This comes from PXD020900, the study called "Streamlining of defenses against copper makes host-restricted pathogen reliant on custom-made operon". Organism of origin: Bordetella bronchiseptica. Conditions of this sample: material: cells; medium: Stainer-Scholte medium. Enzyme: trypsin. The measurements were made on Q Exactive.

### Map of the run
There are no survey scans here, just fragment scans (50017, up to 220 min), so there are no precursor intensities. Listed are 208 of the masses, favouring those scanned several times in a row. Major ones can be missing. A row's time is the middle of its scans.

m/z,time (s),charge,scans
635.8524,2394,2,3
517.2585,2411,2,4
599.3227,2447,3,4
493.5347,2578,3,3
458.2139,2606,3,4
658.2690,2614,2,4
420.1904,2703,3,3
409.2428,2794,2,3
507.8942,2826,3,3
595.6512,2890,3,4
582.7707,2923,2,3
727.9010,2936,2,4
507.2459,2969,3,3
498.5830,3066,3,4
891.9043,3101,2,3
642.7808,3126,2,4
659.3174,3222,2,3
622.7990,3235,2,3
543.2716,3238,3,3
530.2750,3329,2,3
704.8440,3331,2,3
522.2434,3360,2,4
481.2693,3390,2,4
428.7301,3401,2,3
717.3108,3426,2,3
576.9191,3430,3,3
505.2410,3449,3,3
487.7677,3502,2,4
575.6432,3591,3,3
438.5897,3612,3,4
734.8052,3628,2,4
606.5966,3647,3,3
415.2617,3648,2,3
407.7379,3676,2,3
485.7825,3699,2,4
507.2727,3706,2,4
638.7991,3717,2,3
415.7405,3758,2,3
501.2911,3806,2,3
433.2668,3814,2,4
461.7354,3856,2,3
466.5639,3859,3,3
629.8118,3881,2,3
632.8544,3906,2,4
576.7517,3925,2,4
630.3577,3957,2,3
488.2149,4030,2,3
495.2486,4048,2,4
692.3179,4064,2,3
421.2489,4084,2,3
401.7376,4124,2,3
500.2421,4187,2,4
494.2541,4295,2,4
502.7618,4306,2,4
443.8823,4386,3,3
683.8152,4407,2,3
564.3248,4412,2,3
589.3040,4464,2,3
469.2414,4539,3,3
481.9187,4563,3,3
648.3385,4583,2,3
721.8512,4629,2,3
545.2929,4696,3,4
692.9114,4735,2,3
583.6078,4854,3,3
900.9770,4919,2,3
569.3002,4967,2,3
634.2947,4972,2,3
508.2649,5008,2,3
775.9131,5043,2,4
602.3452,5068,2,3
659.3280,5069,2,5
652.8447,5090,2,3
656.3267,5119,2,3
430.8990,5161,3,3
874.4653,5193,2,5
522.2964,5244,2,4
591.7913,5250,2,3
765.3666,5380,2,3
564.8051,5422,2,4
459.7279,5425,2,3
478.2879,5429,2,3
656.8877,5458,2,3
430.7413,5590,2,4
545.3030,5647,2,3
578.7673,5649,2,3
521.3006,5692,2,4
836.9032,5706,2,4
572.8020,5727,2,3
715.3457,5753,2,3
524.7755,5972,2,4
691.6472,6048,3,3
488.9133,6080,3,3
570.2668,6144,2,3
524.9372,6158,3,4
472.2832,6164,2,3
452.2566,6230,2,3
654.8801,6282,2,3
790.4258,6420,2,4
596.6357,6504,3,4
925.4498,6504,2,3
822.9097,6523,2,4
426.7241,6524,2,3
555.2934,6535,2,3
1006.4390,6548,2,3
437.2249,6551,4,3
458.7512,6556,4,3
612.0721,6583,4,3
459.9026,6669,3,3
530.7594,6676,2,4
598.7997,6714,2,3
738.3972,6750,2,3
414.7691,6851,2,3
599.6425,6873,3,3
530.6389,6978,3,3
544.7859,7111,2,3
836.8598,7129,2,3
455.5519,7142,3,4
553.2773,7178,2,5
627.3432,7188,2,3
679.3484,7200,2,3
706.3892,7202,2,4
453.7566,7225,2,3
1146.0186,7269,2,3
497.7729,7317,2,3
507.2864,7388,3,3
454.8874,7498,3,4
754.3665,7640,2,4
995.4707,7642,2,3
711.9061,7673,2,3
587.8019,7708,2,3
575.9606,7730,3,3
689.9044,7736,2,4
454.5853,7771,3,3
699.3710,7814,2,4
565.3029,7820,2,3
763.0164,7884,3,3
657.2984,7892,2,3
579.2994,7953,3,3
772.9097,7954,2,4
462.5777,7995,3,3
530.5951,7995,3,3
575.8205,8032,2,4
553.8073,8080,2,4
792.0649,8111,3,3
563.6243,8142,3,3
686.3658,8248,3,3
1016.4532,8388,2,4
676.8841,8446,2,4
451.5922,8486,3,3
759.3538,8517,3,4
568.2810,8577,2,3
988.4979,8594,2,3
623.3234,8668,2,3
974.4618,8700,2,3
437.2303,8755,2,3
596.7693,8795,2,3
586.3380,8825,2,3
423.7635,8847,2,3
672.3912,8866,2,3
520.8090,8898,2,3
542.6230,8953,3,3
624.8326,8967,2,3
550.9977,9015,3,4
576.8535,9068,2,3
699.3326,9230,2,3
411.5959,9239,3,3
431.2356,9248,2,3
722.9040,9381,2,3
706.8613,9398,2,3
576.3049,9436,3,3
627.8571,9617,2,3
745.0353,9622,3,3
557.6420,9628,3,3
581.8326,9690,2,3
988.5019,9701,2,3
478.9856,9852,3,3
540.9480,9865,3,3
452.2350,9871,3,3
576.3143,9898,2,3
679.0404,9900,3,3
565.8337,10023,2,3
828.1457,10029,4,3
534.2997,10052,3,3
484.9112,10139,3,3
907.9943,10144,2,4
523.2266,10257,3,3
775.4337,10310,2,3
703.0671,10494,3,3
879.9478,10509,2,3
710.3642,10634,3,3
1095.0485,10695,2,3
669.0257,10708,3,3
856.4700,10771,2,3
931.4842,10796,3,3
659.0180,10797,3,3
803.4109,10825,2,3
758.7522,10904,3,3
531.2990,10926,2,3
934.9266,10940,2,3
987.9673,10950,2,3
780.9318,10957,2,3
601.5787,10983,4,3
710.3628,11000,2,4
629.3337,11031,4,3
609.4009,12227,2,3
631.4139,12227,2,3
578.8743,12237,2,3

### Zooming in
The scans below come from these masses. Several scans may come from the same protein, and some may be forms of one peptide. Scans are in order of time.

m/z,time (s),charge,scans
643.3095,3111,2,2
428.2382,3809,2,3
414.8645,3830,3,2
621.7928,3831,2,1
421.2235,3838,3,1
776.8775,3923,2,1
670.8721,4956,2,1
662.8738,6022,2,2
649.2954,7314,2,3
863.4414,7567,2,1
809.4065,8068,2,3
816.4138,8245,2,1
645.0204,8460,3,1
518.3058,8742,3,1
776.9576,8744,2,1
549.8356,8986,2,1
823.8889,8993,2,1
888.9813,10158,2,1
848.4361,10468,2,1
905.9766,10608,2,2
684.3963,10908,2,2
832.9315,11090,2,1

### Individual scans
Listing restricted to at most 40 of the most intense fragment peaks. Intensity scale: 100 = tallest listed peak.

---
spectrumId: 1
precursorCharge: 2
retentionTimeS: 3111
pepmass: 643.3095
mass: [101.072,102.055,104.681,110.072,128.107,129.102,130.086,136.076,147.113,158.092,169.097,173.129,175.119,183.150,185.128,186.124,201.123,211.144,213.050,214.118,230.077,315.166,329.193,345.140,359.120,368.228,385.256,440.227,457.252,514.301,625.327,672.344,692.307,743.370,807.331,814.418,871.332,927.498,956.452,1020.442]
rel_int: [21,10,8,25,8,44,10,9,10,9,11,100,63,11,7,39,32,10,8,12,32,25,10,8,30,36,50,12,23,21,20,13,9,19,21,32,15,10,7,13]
Matched peaks:
175.12 → y(1)
457.25 → y(4)
672.34 → y(6)
814.42 → y(8)
927.50 → y(9)
230.08 → b(2)
359.12 → b(3)
158.09 → y(1)-17
440.23 → y(4)-17
213.05 → b(2)-17
101.07 → imm. Q
102.06 → imm. E
Rank 1: NDELAASQPGQR (prob. 0.99)
Protein: Hemin transport protein (bhuS, A0A0H3LT12)

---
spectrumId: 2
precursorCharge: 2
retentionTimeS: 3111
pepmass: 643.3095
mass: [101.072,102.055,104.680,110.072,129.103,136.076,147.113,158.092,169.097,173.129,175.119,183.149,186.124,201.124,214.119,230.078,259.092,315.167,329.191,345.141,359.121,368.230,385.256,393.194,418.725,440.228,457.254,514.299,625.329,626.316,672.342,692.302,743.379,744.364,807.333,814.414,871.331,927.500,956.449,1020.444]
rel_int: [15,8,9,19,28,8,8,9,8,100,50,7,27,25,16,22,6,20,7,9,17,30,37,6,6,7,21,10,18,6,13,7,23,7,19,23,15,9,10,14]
The same precursor as scan 1 and at about the same time. The peaks in common include scan 1's b(2), b(3), y(1), y(4), y(6), y(8) and y(9).
Matched peaks:
175.12 → y(1)
457.25 → y(4)
672.34 → y(6)
743.38 → y(7)
814.41 → y(8)
927.50 → y(9)
230.08 → b(2)
359.12 → b(3)
158.09 → y(1)-17
440.23 → y(4)-17
101.07 → imm. Q
102.06 → imm. E
Rank 1: NDELAASQPGQR (prob. 0.99)
Protein: Hemin transport protein (bhuS, A0A0H3LT12)

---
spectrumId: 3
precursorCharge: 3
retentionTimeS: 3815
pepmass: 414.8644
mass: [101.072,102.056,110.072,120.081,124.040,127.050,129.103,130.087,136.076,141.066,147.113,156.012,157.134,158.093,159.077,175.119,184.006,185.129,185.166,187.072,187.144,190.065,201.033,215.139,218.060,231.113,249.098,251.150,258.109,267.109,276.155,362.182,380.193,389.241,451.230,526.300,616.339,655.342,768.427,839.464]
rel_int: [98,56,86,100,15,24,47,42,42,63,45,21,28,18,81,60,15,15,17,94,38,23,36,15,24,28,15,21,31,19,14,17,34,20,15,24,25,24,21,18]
Matched peaks:
147.11 → y(1)
276.16 → y(2)
389.24 → y(3)
526.30 → y(4)
655.34 → y(5)
768.43 → y(6)
839.46 → y(7)
218.06 → b(2)
129.10 → y(1)-18
130.09 → y(1)-17
190.07 → a(2)
258.11 → int. GEA
362.18 → int. LEH-18
380.19 → int. LEH
451.23 → int. ALEH
102.06 → imm. E
110.07 → imm. H
Rank 1: GC[Carbamidomethyl]GEALEHLEK (prob. 0.99)
Protein: Cell shape-determining protein MreB (mreB, A0ABR4RLT1)

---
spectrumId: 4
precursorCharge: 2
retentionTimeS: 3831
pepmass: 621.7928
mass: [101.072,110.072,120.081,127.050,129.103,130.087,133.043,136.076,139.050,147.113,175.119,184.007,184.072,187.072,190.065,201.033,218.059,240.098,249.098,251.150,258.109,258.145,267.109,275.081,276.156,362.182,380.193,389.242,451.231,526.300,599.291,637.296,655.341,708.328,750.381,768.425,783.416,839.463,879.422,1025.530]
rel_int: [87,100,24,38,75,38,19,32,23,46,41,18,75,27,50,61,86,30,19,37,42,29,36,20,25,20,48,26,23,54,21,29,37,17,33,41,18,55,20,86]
Same neutral mass as scan 3, at another charge and at about the same time. Recurring here: that scan's b(2), y(1), y(2), y(3), y(4), y(5), y(6) and y(7).
Matched peaks:
147.11 → y(1)
276.16 → y(2)
389.24 → y(3)
526.30 → y(4)
655.34 → y(5)
768.43 → y(6)
839.46 → y(7)
1025.53 → y(9)
218.06 → b(2)
275.08 → b(3)
129.10 → y(1)-18
130.09 → y(1)-17
258.15 → y(2)-18
190.07 → a(2)
187.07 → int. GE
240.10 → int. GEA-18
249.10 → int. EH-18
251.15 → int. HL
258.11 → int. GEA
267.11 → int. EH
362.18 → int. LEH-18
380.19 → int. LEH
451.23 → int. ALEH
110.07 → imm. H
133.04 → imm. C(cam)
Rank 1: GC[Carbamidomethyl]GEALEHLEK (prob. 0.99)
Protein: Cell shape-determining protein MreB (mreB, A0ABR4RLT1)

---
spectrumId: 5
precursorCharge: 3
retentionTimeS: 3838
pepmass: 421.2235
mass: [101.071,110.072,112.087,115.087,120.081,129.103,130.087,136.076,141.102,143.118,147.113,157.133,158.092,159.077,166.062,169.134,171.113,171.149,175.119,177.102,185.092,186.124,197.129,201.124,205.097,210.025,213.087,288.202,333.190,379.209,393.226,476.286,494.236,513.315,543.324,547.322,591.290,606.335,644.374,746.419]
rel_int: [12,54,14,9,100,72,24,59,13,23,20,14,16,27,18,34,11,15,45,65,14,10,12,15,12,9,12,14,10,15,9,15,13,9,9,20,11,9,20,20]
Matched peaks:
147.11 → y(1)
476.29 → y(5)
547.32 → y(6)
746.42 → y(8)
205.10 → b(2)
129.10 → y(1)-18
130.09 → y(1)-17
177.10 → a(2)
101.07 → imm. Q
120.08 → imm. F
Rank 1: GFDPVAQASGGKK (prob. 0.90)
Protein: Fimbrial subunit protein (fimN, A0A0H3LPK1)

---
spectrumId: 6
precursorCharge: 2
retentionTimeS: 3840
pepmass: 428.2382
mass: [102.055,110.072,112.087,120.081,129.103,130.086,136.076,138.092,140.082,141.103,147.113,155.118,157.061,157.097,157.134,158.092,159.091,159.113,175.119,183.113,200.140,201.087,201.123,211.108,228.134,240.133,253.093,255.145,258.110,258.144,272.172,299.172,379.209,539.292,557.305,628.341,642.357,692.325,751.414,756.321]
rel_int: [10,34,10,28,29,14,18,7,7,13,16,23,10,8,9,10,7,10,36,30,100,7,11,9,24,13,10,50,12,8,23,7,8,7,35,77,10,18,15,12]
Matched peaks:
175.12 → y(1)
272.17 → y(2)
557.31 → y(5)
628.34 → y(6)
228.13 → b(2)
299.17 → b(3)
158.09 → y(1)-17
255.15 → y(2)-17
539.29 → y(5)-18
211.11 → b(2)-17
200.14 → a(2)
129.10 → int. GV-28
157.10 → int. GV
201.09 → int. AE
258.11 → int. AEG
102.06 → imm. E
112.09 → imm. R-17
Rank 1: NLAEGVPR (prob. 0.98)
Protein: Cell shape-determining protein MreB (mreB, A0ABR4RLT1)

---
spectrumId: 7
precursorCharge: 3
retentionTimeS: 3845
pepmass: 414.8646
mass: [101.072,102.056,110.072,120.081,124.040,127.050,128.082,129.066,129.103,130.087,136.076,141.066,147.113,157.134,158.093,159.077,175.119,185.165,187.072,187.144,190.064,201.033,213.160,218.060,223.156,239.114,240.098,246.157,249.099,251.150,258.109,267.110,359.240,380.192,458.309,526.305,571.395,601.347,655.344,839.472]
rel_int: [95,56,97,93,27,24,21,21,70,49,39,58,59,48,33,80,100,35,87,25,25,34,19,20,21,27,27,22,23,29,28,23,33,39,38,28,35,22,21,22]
Same precursor as scan 3. The peaks in common include scan 3's b(2), y(1), y(4), y(5) and y(7).
Matched peaks:
147.11 → y(1)
526.31 → y(4)
655.34 → y(5)
839.47 → y(7)
218.06 → b(2)
129.10 → y(1)-18
130.09 → y(1)-17
190.06 → a(2)
102.06 → imm. E
110.07 → imm. H
Rank 1: GC[Carbamidomethyl]GEALEHLEK (prob. 0.99)
Protein: Cell shape-determining protein MreB (mreB, A0ABR4RLT1)

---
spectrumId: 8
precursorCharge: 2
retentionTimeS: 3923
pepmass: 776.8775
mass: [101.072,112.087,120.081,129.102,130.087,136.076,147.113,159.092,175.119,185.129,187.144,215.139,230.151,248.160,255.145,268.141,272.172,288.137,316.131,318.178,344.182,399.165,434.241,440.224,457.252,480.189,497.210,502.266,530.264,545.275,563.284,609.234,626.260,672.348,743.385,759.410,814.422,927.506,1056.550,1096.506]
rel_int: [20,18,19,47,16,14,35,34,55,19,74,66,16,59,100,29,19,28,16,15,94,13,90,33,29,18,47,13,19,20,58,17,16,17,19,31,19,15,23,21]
Relative to scan 1, the neutral mass is about 267.14 Da heavier. Recurring here: that scan's y(1), y(4), y(6), y(8) and y(9). Moved by the same mass: that scan's b(2) to 497.21 (b(4) here), b(3) to 626.26 (b(5) here).
Matched peaks:
175.12 → y(1)
457.25 → y(4)
672.35 → y(6)
743.39 → y(7)
814.42 → y(8)
927.51 → y(9)
1056.55 → y(10)
268.14 → b(2)
497.21 → b(4)
626.26 → b(5)
1096.51 → b(10)
440.22 → y(4)-17
480.19 → b(4)-17
609.23 → b(5)-17
101.07 → imm. Q
112.09 → imm. R-17
Rank 1: [Gln->pyro-Glu]-QRNDELAASQPGQR (prob. 0.99)
Protein: Hemin transport protein (bhuS, A0A0H3LT12)

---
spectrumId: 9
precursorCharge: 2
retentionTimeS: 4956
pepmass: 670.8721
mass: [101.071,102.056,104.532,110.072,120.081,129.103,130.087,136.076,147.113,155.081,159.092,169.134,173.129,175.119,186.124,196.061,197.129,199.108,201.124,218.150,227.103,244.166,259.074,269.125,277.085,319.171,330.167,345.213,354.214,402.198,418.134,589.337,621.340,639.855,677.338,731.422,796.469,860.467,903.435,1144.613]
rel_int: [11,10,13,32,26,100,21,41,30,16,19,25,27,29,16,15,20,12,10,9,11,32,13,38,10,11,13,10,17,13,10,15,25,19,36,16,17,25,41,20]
Matched peaks:
147.11 → y(1)
731.42 → y(6)
860.47 → y(7)
1144.61 → y(10)
621.34 → y(11)^2+
197.13 → b(2)
129.10 → y(1)-18
130.09 → y(1)-17
796.47 → y(7)-64
589.34 → y(11)-64^2+
169.13 → a(2)
269.13 → int. PGN
102.06 → imm. E
Rank 1: VPGNIEAIRPM[Oxidation]K (prob. 0.90)
Protein: Cell shape-determining protein MreB (mreB, A0ABR4RLT1)

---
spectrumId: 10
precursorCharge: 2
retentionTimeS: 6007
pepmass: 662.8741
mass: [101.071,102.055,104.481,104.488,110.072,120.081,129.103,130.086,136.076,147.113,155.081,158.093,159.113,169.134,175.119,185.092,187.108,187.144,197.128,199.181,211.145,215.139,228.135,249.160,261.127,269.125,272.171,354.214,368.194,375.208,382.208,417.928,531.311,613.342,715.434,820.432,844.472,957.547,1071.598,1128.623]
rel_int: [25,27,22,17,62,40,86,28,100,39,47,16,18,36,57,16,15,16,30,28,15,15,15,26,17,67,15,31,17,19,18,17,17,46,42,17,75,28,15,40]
Relative to scan 9, the neutral mass is about 16.00 Da lighter. Shared peaks include that scan's b(2) and y(1). Shifted by that mass, divided by the ion's charge: that scan's y(6) to 715.43, y(7) to 844.47, y(10) to 1128.62, y(11)^2+ to 613.34.
Matched peaks:
147.11 → y(1)
375.21 → y(3)
531.31 → y(4)
715.43 → y(6)
844.47 → y(7)
957.55 → y(8)
1071.60 → y(9)
1128.62 → y(10)
613.34 → y(11)^2+
197.13 → b(2)
368.19 → b(4)
129.10 → y(1)-18
130.09 → y(1)-17
261.13 → y(2)-17
169.13 → a(2)
269.13 → int. PGN
382.21 → int. PGNI
102.06 → imm. E
Rank 1: VPGNIEAIRPMK (prob. 0.99)
Protein: Cell shape-determining protein MreB (mreB, A0ABR4RLT1)

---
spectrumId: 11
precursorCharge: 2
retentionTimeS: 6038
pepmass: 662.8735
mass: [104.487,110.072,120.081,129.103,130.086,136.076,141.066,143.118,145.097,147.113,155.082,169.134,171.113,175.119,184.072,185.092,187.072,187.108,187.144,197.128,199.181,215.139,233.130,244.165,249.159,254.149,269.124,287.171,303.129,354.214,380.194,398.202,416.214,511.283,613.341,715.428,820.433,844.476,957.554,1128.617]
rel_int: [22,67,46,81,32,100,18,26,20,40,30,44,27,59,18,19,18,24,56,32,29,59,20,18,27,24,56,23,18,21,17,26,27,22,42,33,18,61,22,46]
The same precursor as scan 10. The peaks in common include that scan's b(2), y(1), y(6), y(7), y(8), y(10) and y(11)^2+.
Matched peaks:
147.11 → y(1)
715.43 → y(6)
844.48 → y(7)
957.55 → y(8)
1128.62 → y(10)
613.34 → y(11)^2+
197.13 → b(2)
254.15 → b(3)
129.10 → y(1)-18
130.09 → y(1)-17
169.13 → a(2)
269.12 → int. PGN
Rank 1: VPGNIEAIRPMK (prob. 0.99)
Protein: Cell shape-determining protein MreB (mreB, A0ABR4RLT1)

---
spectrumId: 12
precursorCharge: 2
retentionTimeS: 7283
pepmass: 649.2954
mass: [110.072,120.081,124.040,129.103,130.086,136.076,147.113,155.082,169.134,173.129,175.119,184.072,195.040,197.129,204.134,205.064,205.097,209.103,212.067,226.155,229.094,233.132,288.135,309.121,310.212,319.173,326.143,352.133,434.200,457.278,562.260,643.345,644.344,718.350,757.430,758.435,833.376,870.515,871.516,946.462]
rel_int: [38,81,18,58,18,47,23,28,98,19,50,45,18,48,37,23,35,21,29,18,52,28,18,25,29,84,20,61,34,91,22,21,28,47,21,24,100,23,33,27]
Matched peaks: nothing assigned
Rank 1: none found

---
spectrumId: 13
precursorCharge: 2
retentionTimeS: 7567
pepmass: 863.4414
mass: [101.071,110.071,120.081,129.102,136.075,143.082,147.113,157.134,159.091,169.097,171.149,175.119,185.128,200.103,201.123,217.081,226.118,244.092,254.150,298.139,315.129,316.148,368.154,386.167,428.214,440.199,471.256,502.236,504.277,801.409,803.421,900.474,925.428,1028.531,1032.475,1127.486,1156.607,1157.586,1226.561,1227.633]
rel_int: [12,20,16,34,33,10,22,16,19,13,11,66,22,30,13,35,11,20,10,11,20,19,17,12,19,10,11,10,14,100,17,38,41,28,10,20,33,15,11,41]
Matched peaks:
175.12 → y(1)
504.28 → y(4)
801.41 → y(7)
900.47 → y(8)
1028.53 → y(9)
1227.63 → y(11)
143.08 → b(2)
200.10 → b(3)
386.17 → b(5)
368.15 → b(5)-18
157.13 → int. LA-28
169.10 → int. PA
185.13 → int. LA
201.12 → int. TV
244.09 → int. GAD
298.14 → int. PAE
315.13 → int. AGAD
428.21 → int. DLAQ
101.07 → imm. Q
Rank 1: AAGADLAQQVPAETVER (prob. 0.99)
Protein: Hemin transport protein (bhuS, A0A0H3LT12)
Likely co-fragmented peptide: SEVWVSDPSWENHR [z=2] - b(2) 217.08, b(3) 316.15, y(7) 925.43, y(9) 1127.49, y(10) 1226.56

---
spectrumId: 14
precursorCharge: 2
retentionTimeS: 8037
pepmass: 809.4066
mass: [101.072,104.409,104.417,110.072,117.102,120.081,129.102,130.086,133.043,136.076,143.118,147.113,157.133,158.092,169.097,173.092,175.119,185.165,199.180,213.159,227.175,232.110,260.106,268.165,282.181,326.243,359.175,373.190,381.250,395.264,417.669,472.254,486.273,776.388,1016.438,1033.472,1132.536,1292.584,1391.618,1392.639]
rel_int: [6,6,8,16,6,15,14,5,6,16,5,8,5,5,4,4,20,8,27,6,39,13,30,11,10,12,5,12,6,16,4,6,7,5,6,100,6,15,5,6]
Matched peaks:
175.12 → y(1)
776.39 → y(7)
1033.47 → y(9)
1132.54 → y(10)
227.18 → b(2)
326.24 → b(3)
486.27 → b(4)
158.09 → y(1)-17
1016.44 → y(9)-17
199.18 → a(2)
185.17 → int. IV-28
213.16 → int. IV
232.11 → int. VC[Carbamidomethyl]-28
260.11 → int. VC[Carbamidomethyl]
359.18 → int. VC[Carbamidomethyl]V
373.19 → int. IVC[Carbamidomethyl]
472.25 → int. IVC[Carbamidomethyl]V
101.07 → imm. Q
133.04 → imm. C(cam)
Rank 1: IIVC[Carbamidomethyl]VPC[Carbamidomethyl]GSTQVER (prob. 0.90)
Protein: Cell shape-determining protein MreB (mreB, A0ABR4RLT1)

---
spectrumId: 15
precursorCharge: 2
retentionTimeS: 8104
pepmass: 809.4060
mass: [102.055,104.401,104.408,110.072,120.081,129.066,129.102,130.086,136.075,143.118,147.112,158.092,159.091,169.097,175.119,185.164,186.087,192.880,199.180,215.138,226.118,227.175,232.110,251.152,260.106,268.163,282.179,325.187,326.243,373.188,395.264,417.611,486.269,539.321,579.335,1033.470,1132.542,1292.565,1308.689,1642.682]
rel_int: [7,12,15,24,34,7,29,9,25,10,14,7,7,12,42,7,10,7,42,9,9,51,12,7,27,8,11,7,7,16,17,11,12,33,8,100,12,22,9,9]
Same precursor as scan 14. Shared peaks include scan 14's b(2), b(3), b(4), y(1), y(9) and y(10).
Matched peaks:
175.12 → y(1)
1033.47 → y(9)
1132.54 → y(10)
1292.57 → y(11)
227.18 → b(2)
326.24 → b(3)
486.27 → b(4)
158.09 → y(1)-17
199.18 → a(2)
232.11 → int. VC[Carbamidomethyl]-28
260.11 → int. VC[Carbamidomethyl]
373.19 → int. IVC[Carbamidomethyl]
102.06 → imm. E
Rank 1: IIVC[Carbamidomethyl]VPC[Carbamidomethyl]GSTQVER (prob. 0.90)
Protein: Cell shape-determining protein MreB (mreB, A0ABR4RLT1)

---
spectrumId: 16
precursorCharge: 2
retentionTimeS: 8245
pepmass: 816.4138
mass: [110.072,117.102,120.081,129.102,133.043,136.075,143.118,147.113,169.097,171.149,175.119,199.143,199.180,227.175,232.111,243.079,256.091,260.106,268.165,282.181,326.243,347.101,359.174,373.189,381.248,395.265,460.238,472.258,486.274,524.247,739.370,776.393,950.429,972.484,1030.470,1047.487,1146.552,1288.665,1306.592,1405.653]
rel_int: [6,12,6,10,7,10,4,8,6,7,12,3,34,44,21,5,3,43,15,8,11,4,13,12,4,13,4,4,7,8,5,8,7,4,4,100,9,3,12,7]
Relative to scan 14, this peptide measures about 14.01 Da heavier. Shared peaks include scan 14's b(2), b(3), b(4), y(1) and y(7). Moved by the same mass: that scan's y(9) to 1047.49, y(10) to 1146.55.
Matched peaks:
175.12 → y(1)
776.39 → y(7)
950.43 → y(8)
1047.49 → y(9)
524.25 → y(9)^2+
1146.55 → y(10)
1306.59 → y(11)
1405.65 → y(12)
227.18 → b(2)
326.24 → b(3)
486.27 → b(4)
199.18 → a(2)
232.11 → int. VC[Carbamidomethyl]-28
260.11 → int. VC[Carbamidomethyl]
359.17 → int. VC[Carbamidomethyl]V
373.19 → int. IVC[Carbamidomethyl]
472.26 → int. IVC[Carbamidomethyl]V
133.04 → imm. C(cam)
Rank 1: IIVC[Carbamidomethyl]VPC[Propionamide]GSTQVER (prob. 0.90)
Protein: Cell shape-determining protein MreB (mreB, A0ABR4RLT1)

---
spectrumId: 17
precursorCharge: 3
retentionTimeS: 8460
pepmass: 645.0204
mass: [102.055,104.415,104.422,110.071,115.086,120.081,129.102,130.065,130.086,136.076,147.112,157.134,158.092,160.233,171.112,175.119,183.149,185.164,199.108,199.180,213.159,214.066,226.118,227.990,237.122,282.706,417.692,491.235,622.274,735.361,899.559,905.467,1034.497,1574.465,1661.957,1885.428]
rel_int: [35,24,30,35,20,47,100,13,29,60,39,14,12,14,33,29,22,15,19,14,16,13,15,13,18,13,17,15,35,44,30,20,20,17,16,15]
Matched peaks:
147.11 → y(1)
899.56 → y(8)
491.24 → b(4)
622.27 → b(5)
735.36 → b(6)
905.47 → b(8)
1034.50 → b(9)
129.10 → y(1)-18
130.09 → y(1)-17
102.06 → imm. E
136.08 → imm. Y
Rank 1: RNYGMLIGEPTAELIKK (prob. 0.90)
Protein: Cell shape-determining protein MreB (mreB, A0ABR4RLT1)

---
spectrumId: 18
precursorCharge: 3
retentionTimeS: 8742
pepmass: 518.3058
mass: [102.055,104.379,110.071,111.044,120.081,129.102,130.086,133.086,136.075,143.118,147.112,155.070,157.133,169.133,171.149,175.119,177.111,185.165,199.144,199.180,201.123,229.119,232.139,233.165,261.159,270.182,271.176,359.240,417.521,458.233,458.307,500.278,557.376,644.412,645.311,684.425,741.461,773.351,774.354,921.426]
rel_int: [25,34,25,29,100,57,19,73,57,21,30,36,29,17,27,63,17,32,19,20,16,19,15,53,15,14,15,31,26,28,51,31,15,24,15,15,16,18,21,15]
Matched peaks:
175.12 → y(1)
359.24 → y(3)
458.31 → y(4)
557.38 → y(5)
644.41 → y(6)
741.46 → y(7)
271.18 → y(2)-17
102.06 → imm. E
Rank 1: GKGIVLDEPSVVAIR (prob. 0.90)
Protein: Cell shape-determining protein MreB (mreB, A0ABR4RLT1)

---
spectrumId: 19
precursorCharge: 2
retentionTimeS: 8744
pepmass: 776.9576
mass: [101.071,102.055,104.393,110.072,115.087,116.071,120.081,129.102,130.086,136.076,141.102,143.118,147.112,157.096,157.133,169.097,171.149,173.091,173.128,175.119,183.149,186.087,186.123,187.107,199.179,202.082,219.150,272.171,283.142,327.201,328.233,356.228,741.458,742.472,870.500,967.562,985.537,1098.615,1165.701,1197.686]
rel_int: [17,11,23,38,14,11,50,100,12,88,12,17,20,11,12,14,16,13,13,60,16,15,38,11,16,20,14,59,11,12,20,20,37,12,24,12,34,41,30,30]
Matched peaks:
175.12 → y(1)
741.46 → y(7)
870.50 → y(8)
985.54 → y(9)
1098.62 → y(10)
1197.69 → y(11)
186.12 → b(2)
356.23 → b(4)
169.10 → b(2)-17
328.23 → a(4)
102.06 → imm. E
Rank 1: GKGIVLDEPSVVAIR (prob. 0.99)
Protein: Cell shape-determining protein MreB (mreB, A0ABR4RLT1)

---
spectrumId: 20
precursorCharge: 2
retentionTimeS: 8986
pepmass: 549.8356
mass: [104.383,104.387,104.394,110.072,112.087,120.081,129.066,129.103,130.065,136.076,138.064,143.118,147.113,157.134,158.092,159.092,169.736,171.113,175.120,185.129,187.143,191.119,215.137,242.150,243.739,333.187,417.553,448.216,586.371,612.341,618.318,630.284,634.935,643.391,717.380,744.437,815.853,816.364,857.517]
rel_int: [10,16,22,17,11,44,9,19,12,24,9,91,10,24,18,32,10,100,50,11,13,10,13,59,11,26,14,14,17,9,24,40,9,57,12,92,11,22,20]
Matched peaks:
175.12 → y(1)
586.37 → y(6)
643.39 → y(7)
744.44 → y(8)
857.52 → y(9)
171.11 → b(2)
242.15 → b(3)
158.09 → y(1)-17
143.12 → a(2)
129.07 → int. GA
157.13 → int. IA-28
185.13 → int. IA
187.14 → int. LT-28
215.14 → int. LT
112.09 → imm. R-17
Rank 1: GIALTGGGALLR (prob. 0.99)
Protein: Cell shape-determining protein MreB (mreB, A0ABR4RLT1)

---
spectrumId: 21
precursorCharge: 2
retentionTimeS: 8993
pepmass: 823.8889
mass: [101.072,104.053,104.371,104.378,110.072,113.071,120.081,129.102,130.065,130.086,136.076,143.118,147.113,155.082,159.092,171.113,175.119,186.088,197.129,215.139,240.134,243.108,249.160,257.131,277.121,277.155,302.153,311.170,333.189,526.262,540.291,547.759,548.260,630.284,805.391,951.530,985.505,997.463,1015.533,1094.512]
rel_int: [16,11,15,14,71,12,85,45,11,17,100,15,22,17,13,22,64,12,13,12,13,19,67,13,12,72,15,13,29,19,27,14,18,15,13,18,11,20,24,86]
Matched peaks:
175.12 → y(1)
526.26 → y(4)
997.46 → y(9)
1094.51 → y(10)
547.76 → y(10)^2+
277.16 → b(2)
249.16 → a(2)
155.08 → int. PG
277.12 → int. FE
120.08 → imm. F
136.08 → imm. Y
548.26 → y(10)^2+ 13C
Rank 1: LYFEPGPTTDYSTR (prob. 0.85); else none of these (prob. 0.15)
Protein: Fimbrial subunit protein (fimN, A0A0H3LPK1)

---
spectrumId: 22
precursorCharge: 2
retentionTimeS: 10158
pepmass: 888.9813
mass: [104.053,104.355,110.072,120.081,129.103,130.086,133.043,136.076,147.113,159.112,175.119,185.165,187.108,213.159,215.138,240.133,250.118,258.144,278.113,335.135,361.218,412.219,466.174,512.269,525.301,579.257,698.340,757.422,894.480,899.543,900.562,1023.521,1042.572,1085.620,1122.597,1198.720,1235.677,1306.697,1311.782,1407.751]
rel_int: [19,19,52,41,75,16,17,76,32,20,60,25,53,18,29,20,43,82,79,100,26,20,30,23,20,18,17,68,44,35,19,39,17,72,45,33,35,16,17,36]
Against scan 17, the neutral mass is about 156.09 Da lighter. The peaks in common include that scan's y(1) and y(8). Shifted by that mass: that scan's b(4) to 335.14 (b(3) here), b(5) to 466.17 (b(4) here), b(6) to 579.26 (b(5) here).
Matched peaks:
147.11 → y(1)
899.54 → y(8)
1085.62 → y(10)
1311.78 → y(12)
278.11 → b(2)
335.14 → b(3)
466.17 → b(4)
579.26 → b(5)
129.10 → y(1)-18
130.09 → y(1)-17
250.12 → a(2)
512.27 → int. PTAEL
104.05 → imm. M
136.08 → imm. Y
Rank 1: NYGMLIGEPTAELIKK (prob. 0.90)
Protein: Cell shape-determining protein MreB (mreB, A0ABR4RLT1)
Likely co-fragmented peptide: SVAITAIVEHPALDSVR [z=2] - y(1) 175.12, b(2) 187.11, b(3) 258.14, y(3) 361.22, y(7) 757.42, y(8) 894.48, y(9) 1023.52, y(11) 1235.68, y(13) 1407.75

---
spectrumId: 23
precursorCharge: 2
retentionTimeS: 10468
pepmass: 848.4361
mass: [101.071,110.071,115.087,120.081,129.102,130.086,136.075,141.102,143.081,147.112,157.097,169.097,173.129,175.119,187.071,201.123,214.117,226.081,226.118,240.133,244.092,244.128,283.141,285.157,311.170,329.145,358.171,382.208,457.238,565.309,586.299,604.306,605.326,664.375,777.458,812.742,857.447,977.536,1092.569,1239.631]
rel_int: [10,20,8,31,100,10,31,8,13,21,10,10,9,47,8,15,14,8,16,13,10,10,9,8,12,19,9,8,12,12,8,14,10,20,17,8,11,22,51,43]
Matched peaks:
175.12 → y(1)
565.31 → y(4)
664.38 → y(5)
777.46 → y(6)
977.54 → y(8)
1092.57 → y(9)
1239.63 → y(10)
157.10 → b(2)
214.12 → b(3)
329.15 → b(4)
457.24 → b(5)
604.31 → b(6)
586.30 → b(6)-18
129.10 → a(2)
244.13 → int. DK
358.17 → int. GGDK
120.08 → imm. F
136.08 → imm. Y
Rank 1: VGGDKFDEAIVNYIR (prob. 0.99)
Protein: Cell shape-determining protein MreB (mreB, A0ABR4RLT1)

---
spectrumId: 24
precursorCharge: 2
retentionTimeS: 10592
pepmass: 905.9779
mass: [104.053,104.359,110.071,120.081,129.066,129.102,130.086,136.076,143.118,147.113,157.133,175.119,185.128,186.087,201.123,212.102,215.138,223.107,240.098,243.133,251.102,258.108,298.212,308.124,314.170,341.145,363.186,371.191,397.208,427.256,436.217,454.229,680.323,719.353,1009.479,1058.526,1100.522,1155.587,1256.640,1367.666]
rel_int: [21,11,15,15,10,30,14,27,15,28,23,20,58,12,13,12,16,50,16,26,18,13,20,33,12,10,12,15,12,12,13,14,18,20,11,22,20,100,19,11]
Matched peaks:
147.11 → y(1)
363.19 → y(3)
719.35 → y(7)
1058.53 → y(10)
1155.59 → y(11)
1256.64 → y(12)
185.13 → b(2)
298.21 → b(3)
427.26 → b(4)
129.10 → y(1)-18
130.09 → y(1)-17
1367.67 → y(13)-17
157.13 → a(2)
129.07 → int. GA
215.14 → int. IT
240.10 → int. EQ-18
243.13 → int. LE
258.11 → int. EQ
314.17 → int. ALE
371.19 → int. LEQ
397.21 → int. PELG
Rank 1: IALEQTPPELGADITDK (prob. 0.99)
Protein: Cell shape-determining protein MreB (mreB, A0ABR4RLT1)

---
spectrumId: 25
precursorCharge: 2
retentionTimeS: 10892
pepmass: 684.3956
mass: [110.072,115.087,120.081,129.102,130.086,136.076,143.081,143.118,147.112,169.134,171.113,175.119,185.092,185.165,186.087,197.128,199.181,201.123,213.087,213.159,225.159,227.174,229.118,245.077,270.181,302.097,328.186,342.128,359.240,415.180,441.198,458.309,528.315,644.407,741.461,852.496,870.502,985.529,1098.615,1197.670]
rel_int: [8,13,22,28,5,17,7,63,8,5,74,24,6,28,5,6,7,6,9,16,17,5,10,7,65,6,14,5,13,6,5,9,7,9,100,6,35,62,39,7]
Against scan 18, the neutral mass is about 185.12 Da lighter. Recurring here: that scan's y(1), y(3), y(4), y(6) and y(7).
Matched peaks:
175.12 → y(1)
359.24 → y(3)
458.31 → y(4)
644.41 → y(6)
741.46 → y(7)
870.50 → y(8)
985.53 → y(9)
1098.62 → y(10)
171.11 → b(2)
270.18 → b(3)
852.50 → y(8)-18
143.12 → a(2)
185.09 → int. PS
185.17 → int. IV-28
201.12 → int. LD-28
213.16 → int. IV
229.12 → int. LD
245.08 → int. DE
328.19 → int. VLD
342.13 → int. DEP
Rank 1: GIVLDEPSVVAIR (prob. 0.99)
Protein: Cell shape-determining protein MreB (mreB, A0ABR4RLT1)

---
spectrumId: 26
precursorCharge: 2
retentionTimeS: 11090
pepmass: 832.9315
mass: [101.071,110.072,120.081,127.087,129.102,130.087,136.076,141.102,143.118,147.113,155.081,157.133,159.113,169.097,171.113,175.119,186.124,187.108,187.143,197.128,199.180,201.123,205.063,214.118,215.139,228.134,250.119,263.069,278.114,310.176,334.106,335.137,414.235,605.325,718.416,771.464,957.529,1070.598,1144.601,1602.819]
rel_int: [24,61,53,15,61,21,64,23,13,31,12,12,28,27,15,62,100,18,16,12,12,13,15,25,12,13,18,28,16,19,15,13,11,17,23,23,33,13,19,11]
Against scan 22, the neutral mass is about 112.10 Da lighter. Recurring here: scan 22's b(2), b(3) and y(1).
Matched peaks:
147.11 → y(1)
771.46 → y(7)
957.53 → y(9)
278.11 → b(2)
335.14 → b(3)
129.10 → y(1)-18
130.09 → y(1)-17
250.12 → a(2)
136.08 → imm. Y
Rank 1: NYGM[Oxidation]LIGEPTAELIK (prob. 0.90)
Protein: Cell shape-determining protein MreB (mreB, A0ABR4RLT1)

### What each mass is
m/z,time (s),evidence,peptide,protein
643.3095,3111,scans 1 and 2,NDELAASQPGQR,bhuS
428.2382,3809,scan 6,NLAEGVPR,mreB
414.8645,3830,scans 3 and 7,GC[Carbamidomethyl]GEALEHLEK,mreB
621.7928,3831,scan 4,GC[Carbamidomethyl]GEALEHLEK,mreB
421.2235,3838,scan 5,GFDPVAQASGGKK,fimN
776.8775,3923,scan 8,[Gln->pyro-Glu]-QRNDELAASQPGQR,bhuS
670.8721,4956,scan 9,VPGNIEAIRPM[Oxidation]K,mreB
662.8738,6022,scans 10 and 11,VPGNIEAIRPMK,mreB
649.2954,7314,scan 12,not assigned,-
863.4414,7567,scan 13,AAGADLAQQVPAETVER,bhuS
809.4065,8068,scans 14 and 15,IIVC[Carbamidomethyl]VPC[Carbamidomethyl]GSTQVER,mreB
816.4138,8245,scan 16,IIVC[Carbamidomethyl]VPC[Propionamide]GSTQVER,mreB
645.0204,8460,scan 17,RNYGMLIGEPTAELIKK,mreB
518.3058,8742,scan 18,GKGIVLDEPSVVAIR,mreB
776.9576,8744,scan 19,GKGIVLDEPSVVAIR,mreB
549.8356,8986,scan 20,GIALTGGGALLR,mreB
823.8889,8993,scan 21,LYFEPGPTTDYSTR,fimN
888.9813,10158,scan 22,NYGMLIGEPTAELIKK,mreB
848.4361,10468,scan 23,VGGDKFDEAIVNYIR,mreB
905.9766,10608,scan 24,IALEQTPPELGADITDK,mreB
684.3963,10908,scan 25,GIVLDEPSVVAIR,mreB
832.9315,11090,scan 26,NYGM[Oxidation]LIGEPTAELIK,mreB

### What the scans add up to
- Scans 1, 2, 8 and 13: 3 peptides of Hemin transport protein (bhuS, A0A0H3LT12). These scans cover residues 15-28 and 218-234 of its 348 residues.
- Scans 3, 4, 6, 7, 9, 10, 11, 14, 15, 16, 17, 18, 19, 20, 22, 23, 24, 25 and 26: 12 peptides of Cell shape-determining protein MreB (mreB, A0ABR4RLT1). These scans cover residues 28-42, 67-78, 111-124, 190-221, 241-248, 274-302 and 329-339 of its 347 residues.
- Scans 5 and 21: 2 peptides of Fimbrial subunit protein (fimN, A0A0H3LPK1). These scans cover residues 96-109 and 162-174 of its 208 residues.